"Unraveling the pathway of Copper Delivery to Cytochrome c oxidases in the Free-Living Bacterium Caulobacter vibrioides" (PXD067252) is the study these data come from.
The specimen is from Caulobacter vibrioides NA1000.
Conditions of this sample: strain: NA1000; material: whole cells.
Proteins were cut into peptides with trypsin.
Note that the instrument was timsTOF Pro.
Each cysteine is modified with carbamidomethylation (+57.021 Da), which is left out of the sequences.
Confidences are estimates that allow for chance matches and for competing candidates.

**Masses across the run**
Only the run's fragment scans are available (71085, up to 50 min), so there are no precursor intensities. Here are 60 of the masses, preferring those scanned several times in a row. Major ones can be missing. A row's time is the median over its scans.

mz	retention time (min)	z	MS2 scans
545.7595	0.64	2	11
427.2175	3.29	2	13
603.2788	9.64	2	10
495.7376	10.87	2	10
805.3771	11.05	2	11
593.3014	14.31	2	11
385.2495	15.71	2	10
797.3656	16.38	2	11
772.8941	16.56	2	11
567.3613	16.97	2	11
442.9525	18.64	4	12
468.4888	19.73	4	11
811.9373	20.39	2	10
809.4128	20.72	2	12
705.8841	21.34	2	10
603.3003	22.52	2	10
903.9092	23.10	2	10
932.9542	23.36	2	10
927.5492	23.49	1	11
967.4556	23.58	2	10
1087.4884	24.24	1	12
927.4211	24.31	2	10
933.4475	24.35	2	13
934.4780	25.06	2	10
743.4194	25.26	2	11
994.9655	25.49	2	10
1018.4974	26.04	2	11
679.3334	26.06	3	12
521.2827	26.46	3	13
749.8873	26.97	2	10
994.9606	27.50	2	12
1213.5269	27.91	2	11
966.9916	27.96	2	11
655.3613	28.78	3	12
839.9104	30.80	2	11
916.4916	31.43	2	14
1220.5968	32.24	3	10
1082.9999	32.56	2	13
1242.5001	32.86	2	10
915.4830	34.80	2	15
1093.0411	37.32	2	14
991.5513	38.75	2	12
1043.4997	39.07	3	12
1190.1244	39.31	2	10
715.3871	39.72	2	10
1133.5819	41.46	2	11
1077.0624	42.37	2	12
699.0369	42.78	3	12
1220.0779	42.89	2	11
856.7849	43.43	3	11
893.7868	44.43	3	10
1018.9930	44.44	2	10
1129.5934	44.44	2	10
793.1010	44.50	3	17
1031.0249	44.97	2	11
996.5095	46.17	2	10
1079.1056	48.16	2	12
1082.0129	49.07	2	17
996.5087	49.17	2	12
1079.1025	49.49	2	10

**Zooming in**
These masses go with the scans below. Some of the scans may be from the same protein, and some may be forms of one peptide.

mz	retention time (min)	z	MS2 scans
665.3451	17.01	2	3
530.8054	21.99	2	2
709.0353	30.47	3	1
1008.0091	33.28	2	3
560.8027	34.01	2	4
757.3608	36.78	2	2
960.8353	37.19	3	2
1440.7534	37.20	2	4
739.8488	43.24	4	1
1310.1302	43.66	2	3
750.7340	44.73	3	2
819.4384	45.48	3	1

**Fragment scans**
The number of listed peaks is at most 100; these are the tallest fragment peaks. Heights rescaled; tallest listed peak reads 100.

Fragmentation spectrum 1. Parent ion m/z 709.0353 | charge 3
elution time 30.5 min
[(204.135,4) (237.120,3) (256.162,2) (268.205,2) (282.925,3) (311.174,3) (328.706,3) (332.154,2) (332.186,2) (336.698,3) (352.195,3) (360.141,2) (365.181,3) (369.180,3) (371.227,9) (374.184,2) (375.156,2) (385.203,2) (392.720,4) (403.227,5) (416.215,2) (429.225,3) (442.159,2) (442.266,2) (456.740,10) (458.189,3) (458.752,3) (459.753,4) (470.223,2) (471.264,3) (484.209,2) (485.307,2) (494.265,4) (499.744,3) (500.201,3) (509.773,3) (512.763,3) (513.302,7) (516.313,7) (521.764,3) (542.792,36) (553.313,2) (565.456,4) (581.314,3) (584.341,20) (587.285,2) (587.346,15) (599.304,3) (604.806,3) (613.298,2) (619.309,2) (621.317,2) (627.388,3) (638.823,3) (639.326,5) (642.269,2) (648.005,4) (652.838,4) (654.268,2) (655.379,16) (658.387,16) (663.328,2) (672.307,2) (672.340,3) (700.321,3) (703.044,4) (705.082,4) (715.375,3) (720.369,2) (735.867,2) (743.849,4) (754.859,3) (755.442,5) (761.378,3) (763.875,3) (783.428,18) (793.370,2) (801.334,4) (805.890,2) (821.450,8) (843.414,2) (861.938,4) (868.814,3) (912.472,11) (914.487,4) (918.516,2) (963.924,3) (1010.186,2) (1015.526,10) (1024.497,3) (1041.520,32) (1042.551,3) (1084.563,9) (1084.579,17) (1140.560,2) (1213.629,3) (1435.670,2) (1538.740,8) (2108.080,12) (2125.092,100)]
Best candidate: KLEAAAAQEEPS(-h2o)PYAAIAQGK
Confidence: probable
From: Multidrug resistance efflux pump (CCNA_02174, A0A0H3CA08)
Annotated peaks:
204.14: y2
371.23: b3
403.23: y4
442.27: b4
456.74: b9^2+
458.19: int(AQEE)
459.75: y9^2+
485.31: a5
494.27: y10^2+
513.30: b5
516.31: y5
542.79: y11^2+
584.34: b6
587.35: y6
652.84: b13^2+
655.38: b7
658.39: y7
663.33: y13-17^2+
703.04: parent-18^3+
735.87: y14^2+
755.44: a8
761.38: b15-17^2+
783.43: b8
821.45: y8
861.94: b17^2+
912.47: b9
918.52: y9
1024.50: b10-17
1041.52: b10
1084.58: y11
1213.63: y12
1538.74: b15
2125.09: parent

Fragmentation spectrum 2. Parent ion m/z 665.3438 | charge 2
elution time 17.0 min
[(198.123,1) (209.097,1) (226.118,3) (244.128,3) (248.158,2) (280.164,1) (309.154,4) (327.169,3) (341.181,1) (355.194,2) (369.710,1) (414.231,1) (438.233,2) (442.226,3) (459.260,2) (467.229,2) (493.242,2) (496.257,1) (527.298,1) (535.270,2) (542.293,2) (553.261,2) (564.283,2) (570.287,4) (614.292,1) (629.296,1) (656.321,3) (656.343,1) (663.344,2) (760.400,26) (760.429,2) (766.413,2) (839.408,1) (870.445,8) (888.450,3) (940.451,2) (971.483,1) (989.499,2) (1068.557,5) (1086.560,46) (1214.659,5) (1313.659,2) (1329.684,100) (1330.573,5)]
Best candidate: DKPTQPVAGGMTK
Confidence: confident
From: Multidrug resistance efflux pump (CCNA_02174, A0A0H3CA08)
Annotated peaks:
226.12: b2-18
244.13: b2
248.16: y2
341.18: b3
414.23: a4
442.23: b4
493.24: y5
535.27: y11-17^2+
542.29: a5
553.26: b5-17
564.28: y6
570.29: b5
656.34: parent-18^2+
663.34: y7
760.40: y8
766.41: b7
870.45: y9-18
888.45: y9
971.48: y10-18
989.50: y10
1068.56: y11-18
1086.56: y11
1214.66: y12
1329.68: parent

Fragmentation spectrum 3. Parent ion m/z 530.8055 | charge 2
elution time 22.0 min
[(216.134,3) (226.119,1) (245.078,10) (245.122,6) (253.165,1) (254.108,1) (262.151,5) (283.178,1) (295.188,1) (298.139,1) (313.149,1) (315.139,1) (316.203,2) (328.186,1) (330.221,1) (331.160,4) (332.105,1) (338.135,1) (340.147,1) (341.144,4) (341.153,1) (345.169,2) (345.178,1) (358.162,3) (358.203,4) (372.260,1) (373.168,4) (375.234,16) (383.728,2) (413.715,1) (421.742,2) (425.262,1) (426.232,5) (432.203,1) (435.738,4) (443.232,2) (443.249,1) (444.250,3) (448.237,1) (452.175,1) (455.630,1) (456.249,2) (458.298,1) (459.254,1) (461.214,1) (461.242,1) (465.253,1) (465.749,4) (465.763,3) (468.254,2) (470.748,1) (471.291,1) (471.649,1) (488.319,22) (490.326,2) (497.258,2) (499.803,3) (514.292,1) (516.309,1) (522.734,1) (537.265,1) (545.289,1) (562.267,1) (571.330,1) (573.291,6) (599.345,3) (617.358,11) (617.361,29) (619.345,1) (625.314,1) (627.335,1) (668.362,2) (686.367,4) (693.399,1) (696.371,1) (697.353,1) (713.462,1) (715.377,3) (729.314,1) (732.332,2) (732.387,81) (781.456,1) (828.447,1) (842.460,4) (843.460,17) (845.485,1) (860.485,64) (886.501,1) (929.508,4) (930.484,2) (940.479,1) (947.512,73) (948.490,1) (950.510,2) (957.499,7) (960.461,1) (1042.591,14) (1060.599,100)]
Best candidate: LSKDEILSR
Confidence: confident
From: Multimodular transpeptidase-transglycosylase PBP 1A (pbp1A, A0A0H3C701)
Annotated peaks:
216.13: int(SK)
245.08: int(DE)
245.12: y2-17
262.15: y2
313.15: int(SKD-18)
331.16: int(SKD)
358.16: int(DEI)
358.20: y3-17
375.23: y3
421.74: y7-18^2+
426.23: b4-18
443.25: int(EILS)
444.25: b4
465.25: y8-18^2+
465.75: y8-17^2+
471.29: y4-17
488.32: y4
545.29: a5
573.29: b5
599.35: y5-18
617.36: y5
668.36: b6-18
686.37: b6
732.39: y6
781.46: b7-18
842.46: y7-18
843.46: y7-17
860.49: y7
886.50: b8
929.51: y8-18
930.48: y8-17
947.51: y8
1060.60: parent

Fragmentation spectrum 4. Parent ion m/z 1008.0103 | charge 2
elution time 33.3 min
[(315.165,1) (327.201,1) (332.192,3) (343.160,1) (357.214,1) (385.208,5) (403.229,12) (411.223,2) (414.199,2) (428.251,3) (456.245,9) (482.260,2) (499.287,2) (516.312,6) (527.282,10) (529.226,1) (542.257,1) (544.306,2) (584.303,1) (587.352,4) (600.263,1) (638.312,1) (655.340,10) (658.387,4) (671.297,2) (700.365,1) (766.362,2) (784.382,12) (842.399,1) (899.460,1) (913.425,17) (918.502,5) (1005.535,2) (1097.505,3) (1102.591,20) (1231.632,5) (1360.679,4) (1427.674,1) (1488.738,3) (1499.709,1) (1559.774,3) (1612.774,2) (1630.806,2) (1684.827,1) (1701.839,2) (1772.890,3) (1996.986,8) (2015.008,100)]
Compared with scan 1, this peptide measures about 110.08 Da lighter. Recurring here: scan 1's y4, y5, y6, y7 and y9.
Best candidate: LEAAAAQEEPSPYAAIAQGK
Confidence: confident
From: Multidrug resistance efflux pump (CCNA_02174, A0A0H3CA08)
Annotated peaks:
315.17: y3-17
327.20: int(AAIA)
332.19: y3
343.16: int(EAAA)
357.21: a4
385.21: b4
403.23: y4
428.25: a5
456.25: b5
499.29: y5-17
516.31: y5
527.28: b6
587.35: y6
638.31: b7-17
655.34: b7
658.39: y7
784.38: b8
913.43: b9
918.50: y9
1005.54: y10
1097.51: b11
1102.59: y11
1231.63: y12
1360.68: y13
1488.74: y14
1499.71: b15
1559.77: y15
1612.77: b16
1630.81: y16
1684.83: y17-17
1701.84: y17
1772.89: y18
2015.01: parent

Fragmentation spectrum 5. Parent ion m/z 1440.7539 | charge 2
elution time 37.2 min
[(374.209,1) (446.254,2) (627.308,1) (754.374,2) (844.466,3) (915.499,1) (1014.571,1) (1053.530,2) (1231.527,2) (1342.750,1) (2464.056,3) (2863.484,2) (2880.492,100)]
Best candidate: DQIAQAQANIGTQQAQISVASAQLAQAR
Confidence: probable
From: Multidrug resistance efflux pump (CCNA_02174, A0A0H3CA08)
Annotated peaks:
374.21: y3
627.31: b6
844.47: y8
915.50: y9
1014.57: y10
1053.53: b10
1342.75: y13
2880.49: parent

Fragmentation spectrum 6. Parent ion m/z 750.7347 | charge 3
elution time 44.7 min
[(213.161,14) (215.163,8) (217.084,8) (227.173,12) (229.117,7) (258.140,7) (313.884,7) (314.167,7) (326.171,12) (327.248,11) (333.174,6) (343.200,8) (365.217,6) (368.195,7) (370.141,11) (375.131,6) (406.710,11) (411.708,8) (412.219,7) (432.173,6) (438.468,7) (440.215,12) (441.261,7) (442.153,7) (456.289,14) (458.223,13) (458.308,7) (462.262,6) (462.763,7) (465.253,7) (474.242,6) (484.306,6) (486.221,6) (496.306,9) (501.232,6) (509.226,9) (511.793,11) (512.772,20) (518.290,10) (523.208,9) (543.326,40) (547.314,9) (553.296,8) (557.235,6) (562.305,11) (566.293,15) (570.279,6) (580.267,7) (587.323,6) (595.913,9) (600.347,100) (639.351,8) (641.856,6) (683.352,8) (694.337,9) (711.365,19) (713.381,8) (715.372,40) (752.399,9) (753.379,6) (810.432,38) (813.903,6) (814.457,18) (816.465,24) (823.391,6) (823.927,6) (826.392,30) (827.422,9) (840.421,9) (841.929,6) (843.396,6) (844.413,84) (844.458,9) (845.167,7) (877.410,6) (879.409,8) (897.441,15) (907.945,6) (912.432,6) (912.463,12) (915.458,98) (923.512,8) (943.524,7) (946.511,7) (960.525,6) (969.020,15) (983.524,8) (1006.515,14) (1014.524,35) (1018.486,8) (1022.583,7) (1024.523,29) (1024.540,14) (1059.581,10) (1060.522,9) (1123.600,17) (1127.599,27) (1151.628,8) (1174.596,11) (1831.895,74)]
Best candidate: ALEPLDNSAIVLVAEDGSPIAR
Confidence: confident
From: Multimodular transpeptidase-transglycosylase PBP 1A (pbp1A, A0A0H3C701)
Annotated peaks:
213.16: int(IV)
229.12: int(LD)
314.17: b3
326.17: int(PLD)
440.22: int(PLDN)
456.29: y4
458.22: y9^2+
543.33: y5
600.35: y6
715.37: y7
753.38: b7
823.39: b8-17
826.39: y8-18
840.42: b8
844.41: y8
897.44: y9-18
915.46: y9
969.02: y19^2+
1006.52: b10-18
1014.52: y10
1024.52: b10
1024.54: y20-18^2+
1123.60: b11
1127.60: y11

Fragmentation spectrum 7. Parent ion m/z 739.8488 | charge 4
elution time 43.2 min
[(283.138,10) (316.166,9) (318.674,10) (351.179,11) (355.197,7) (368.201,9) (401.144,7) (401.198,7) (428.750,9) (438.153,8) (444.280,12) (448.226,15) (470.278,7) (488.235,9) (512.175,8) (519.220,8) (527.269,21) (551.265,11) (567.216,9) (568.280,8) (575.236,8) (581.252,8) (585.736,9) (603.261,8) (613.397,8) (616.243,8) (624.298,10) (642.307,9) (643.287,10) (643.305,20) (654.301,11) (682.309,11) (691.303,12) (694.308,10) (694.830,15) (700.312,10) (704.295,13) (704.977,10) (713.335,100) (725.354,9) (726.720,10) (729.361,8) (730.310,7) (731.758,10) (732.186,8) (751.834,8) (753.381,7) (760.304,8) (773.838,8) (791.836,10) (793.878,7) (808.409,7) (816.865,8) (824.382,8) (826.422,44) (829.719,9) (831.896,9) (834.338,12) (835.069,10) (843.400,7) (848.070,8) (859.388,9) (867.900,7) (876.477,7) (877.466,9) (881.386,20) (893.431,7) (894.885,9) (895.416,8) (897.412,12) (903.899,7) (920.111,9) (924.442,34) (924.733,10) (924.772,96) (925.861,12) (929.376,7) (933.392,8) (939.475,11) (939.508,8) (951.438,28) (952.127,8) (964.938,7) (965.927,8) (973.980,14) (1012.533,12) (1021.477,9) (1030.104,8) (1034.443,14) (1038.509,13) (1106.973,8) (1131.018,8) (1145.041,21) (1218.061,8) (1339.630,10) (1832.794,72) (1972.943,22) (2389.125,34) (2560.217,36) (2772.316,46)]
Best candidate: NAPDGLTDTVESSREDMQALIADWHGK
Confidence: probable
From: Guanine deaminase (CCNA_02699, A0A0H3CCV3)
Annotated peaks:
283.14: b3
527.27: y4
568.28: b6
624.30: y5-18
642.31: y5
713.34: y6
808.41: y7-18
826.42: y7
924.44: y25^3+
924.77: y25^3+ 13C
939.51: y8
964.94: b18-18^2+
1972.94: y17
2389.13: y21

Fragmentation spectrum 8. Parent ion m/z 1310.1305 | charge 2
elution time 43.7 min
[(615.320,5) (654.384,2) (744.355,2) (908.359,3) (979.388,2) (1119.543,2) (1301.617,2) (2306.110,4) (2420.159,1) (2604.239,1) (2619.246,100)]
Best candidate: QANPGSGASTLNVTAMFDLEPNTQR
Confidence: possible
From: Multidrug resistance efflux pump (CCNA_02174, A0A0H3CA08), if the peptide is right
Annotated peaks:
615.32: y5
744.36: y6
1119.54: y9
1301.62: parent-17^2+
2306.11: y22
2420.16: y23
2619.25: parent

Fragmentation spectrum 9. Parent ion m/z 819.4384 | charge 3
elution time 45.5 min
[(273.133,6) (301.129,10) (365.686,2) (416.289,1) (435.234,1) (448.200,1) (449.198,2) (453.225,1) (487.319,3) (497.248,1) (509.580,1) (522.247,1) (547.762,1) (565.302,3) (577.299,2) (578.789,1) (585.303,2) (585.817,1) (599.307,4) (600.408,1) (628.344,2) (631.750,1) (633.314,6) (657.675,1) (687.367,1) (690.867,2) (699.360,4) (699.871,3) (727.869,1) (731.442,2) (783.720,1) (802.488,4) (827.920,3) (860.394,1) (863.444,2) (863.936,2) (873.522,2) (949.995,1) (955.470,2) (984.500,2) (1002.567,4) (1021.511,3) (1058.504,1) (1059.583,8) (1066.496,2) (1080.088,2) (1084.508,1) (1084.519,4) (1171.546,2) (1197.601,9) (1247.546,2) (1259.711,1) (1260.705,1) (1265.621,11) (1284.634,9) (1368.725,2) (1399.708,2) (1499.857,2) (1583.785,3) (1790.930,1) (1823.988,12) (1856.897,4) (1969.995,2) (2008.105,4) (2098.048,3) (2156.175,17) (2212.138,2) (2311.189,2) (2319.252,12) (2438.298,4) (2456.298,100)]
Best candidate: HYFGKPPEQLSIGEAAMLAGLVK
Confidence: confident
From: Multimodular transpeptidase-transglycosylase PBP 1A (pbp1A, A0A0H3C701)
Annotated peaks:
273.13: a2
301.13: b2
365.69: b6^2+
416.29: y4
448.20: b3
487.32: y5
565.30: int(PPEQL)
599.31: b10^2+
600.41: y6
633.31: b5
699.36: b12^2+
727.87: b13^2+
731.44: y7
802.49: y8
827.92: b15^2+
863.44: b16^2+
873.52: y9
1002.57: y10
1059.58: y11
1066.50: b9-18
1084.52: b9
1197.60: b10
1259.71: y13
1260.71: y13 13C
1284.63: b11
1583.79: b14
1823.99: y18
1856.90: b17
1970.00: b18
2098.05: b20
2156.18: y21
2319.25: y22
2456.30: parent

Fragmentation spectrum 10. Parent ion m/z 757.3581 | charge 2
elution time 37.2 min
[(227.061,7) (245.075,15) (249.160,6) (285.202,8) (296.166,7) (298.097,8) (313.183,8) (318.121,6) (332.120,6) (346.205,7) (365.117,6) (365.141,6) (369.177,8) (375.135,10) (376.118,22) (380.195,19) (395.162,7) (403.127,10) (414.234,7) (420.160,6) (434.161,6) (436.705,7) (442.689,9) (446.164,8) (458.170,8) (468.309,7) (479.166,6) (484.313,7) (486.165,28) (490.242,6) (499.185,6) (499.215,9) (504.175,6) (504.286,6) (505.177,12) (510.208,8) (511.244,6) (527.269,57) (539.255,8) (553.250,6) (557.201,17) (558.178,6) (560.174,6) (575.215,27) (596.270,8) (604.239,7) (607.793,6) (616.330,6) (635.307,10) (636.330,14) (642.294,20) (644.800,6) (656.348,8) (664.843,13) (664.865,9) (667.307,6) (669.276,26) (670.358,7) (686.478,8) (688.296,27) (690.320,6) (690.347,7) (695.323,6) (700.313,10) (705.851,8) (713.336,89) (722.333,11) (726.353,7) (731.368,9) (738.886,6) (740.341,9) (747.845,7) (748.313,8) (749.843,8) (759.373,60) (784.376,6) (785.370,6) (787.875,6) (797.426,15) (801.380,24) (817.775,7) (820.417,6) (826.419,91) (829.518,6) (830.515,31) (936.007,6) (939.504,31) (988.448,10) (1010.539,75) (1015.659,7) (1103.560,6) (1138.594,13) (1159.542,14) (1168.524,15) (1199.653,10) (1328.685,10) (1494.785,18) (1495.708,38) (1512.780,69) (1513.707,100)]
Compared with scan 7, this peptide measures about 1442.66 Da lighter. Recurring here: that scan's y4, y5, y6, y7 and y8.
Best candidate: EDMQALIADWHGK
Confidence: confident
From: Guanine deaminase (CCNA_02699, A0A0H3CCV3)
Annotated peaks:
245.08: b2
375.14: int(DMQ)
376.12: b3
486.17: b4-18
504.18: b4
510.21: int(ADWH)
527.27: y4
557.20: b5-18
575.22: b5
642.29: y5
688.30: b6
695.32: y6-18
713.34: y6
801.38: b7
826.42: y7
939.50: y8
1010.54: y9
1138.59: y10
1513.71: parent

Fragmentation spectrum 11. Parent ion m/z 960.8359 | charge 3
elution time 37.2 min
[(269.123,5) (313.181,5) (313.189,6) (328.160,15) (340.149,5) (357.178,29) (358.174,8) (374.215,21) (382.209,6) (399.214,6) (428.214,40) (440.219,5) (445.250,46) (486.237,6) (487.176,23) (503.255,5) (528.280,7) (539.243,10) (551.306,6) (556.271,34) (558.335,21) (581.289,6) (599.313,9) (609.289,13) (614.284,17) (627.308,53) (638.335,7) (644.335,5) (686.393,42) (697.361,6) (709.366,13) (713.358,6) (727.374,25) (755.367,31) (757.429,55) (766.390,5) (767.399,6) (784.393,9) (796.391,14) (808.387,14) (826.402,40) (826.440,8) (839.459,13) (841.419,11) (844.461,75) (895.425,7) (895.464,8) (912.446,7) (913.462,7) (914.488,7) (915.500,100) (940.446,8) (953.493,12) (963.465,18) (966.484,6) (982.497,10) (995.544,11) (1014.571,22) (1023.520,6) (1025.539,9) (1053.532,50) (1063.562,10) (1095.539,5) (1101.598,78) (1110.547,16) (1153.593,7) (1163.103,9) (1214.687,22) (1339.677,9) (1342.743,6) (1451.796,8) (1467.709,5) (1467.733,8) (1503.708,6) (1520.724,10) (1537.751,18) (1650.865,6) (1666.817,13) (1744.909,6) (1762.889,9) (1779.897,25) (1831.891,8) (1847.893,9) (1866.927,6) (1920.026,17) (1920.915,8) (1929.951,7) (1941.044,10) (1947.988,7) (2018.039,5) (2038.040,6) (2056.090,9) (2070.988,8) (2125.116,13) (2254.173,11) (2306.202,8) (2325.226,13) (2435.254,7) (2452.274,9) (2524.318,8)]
The same neutral mass as scan 5, in a different charge state and at about the same time. Shared peaks include scan 5's b6, b10, y3, y8, y9, y10 and y13.
Best candidate: DQIAQAQANIGTQQAQISVASAQLAQAR
Confidence: confident
From: Multidrug resistance efflux pump (CCNA_02174, A0A0H3CA08)
Annotated peaks:
328.16: int(QAQ)
340.15: b3-17
357.18: b3
358.17: int(TQQ)
374.22: y3
428.21: b4
445.25: y4
528.28: a5
539.24: b5-17
551.31: y11^2+
556.27: b5
558.34: y5
599.31: a6
627.31: b6
686.39: y6
727.37: a7
755.37: b7
757.43: y7
808.39: b8-18
826.40: b8
844.46: y8
912.45: a9
914.49: y18^2+
915.50: y9
940.45: b9
1014.57: y10
1025.54: a10
1053.53: b10
1063.56: y21^2+
1101.60: y11
1110.55: b11
1163.10: y23^2+
1214.69: y12
1342.74: y13
1467.71: b14
1666.82: b16
1779.90: b17
1866.93: b18
1941.04: y19
1947.99: b19-18
2254.17: y22
2325.23: y23
2435.25: y24-18
2524.32: y25

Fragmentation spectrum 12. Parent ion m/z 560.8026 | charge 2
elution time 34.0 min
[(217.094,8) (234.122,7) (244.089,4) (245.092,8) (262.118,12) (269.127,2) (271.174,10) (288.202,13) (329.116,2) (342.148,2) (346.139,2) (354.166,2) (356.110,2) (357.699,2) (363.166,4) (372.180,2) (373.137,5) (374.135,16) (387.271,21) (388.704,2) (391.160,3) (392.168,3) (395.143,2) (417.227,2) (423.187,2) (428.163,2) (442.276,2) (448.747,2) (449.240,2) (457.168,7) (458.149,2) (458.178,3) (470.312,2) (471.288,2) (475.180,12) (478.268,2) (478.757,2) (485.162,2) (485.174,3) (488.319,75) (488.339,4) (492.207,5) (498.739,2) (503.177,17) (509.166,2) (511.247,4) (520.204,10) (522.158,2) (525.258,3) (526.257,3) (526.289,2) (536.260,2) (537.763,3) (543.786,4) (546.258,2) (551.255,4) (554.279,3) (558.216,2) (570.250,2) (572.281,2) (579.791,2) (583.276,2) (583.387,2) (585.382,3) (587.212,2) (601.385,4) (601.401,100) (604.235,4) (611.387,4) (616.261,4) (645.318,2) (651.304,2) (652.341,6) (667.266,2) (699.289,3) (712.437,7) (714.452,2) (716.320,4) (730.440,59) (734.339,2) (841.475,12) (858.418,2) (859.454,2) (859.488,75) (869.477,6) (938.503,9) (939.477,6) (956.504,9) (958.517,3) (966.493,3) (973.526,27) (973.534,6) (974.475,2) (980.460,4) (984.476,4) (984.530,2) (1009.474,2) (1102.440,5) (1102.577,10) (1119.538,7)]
Best candidate: FNEELTVIR
Confidence: confident
From: Multidrug resistance efflux pump (CCNA_02174, A0A0H3CA08)
Annotated peaks:
234.12: a2
245.09: b2-17
262.12: b2
271.17: y2-17
288.20: y2
363.17: a3
373.14: int(NEE)
374.14: b3-17
387.27: y3
391.16: b3
470.31: y4-18
471.29: y4-17
478.27: y8-18^2+
478.76: y8-17^2+
488.32: y4
492.21: a4
503.18: b4-17
520.20: b4
583.39: y5-18
601.40: y5
616.26: b5-17
712.44: y6-18
716.32: b6-18
730.44: y6
734.34: b6
841.48: y7-18
859.49: y7
956.50: y8-17
973.53: y8

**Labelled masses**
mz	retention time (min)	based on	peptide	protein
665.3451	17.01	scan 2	DKPTQPVAGGMTK	Multidrug resistance efflux pump (A0A0H3CA08)
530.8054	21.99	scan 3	LSKDEILSR	pbp1A
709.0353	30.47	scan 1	KLEAAAAQEEPS(-h2o)PYAAIAQGK	Multidrug resistance efflux pump (A0A0H3CA08)
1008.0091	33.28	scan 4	LEAAAAQEEPSPYAAIAQGK	Multidrug resistance efflux pump (A0A0H3CA08)
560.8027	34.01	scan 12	FNEELTVIR	Multidrug resistance efflux pump (A0A0H3CA08)
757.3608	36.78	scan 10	EDMQALIADWHGK	Guanine deaminase (A0A0H3CCV3)
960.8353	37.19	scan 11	DQIAQAQANIGTQQAQISVASAQLAQAR	Multidrug resistance efflux pump (A0A0H3CA08)
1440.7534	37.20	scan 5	DQIAQAQANIGTQQAQISVASAQLAQAR	Multidrug resistance efflux pump (A0A0H3CA08)
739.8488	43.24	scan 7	NAPDGLTDTVESSREDMQALIADWHGK	Guanine deaminase (A0A0H3CCV3)
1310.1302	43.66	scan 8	QANPGSGASTLNVTAMFDLEPNTQR (uncertain)	Multidrug resistance efflux pump (A0A0H3CA08), if the peptide is right
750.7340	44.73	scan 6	ALEPLDNSAIVLVAEDGSPIAR	pbp1A
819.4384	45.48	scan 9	HYFGKPPEQLSIGEAAMLAGLVK	pbp1A

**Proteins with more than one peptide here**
- Scans 1, 2, 4, 5, 11 and 12: 5 peptides of Multidrug resistance efflux pump (CCNA_02174, A0A0H3CA08). These scans cover residues 37-57, 154-190 and 320-332 of its 334 residues. Scan 8 may belong here too.
- Scans 3, 6 and 9: 3 peptides of Multimodular transpeptidase-transglycosylase PBP 1A (pbp1A, A0A0H3C701). These scans cover residues 205-226, 320-328 and 348-370 of its 794 residues.
- Scans 7 and 10: 2 peptides of Guanine deaminase (CCNA_02699, A0A0H3CCV3). These scans cover residues 163-189 of its 428 residues.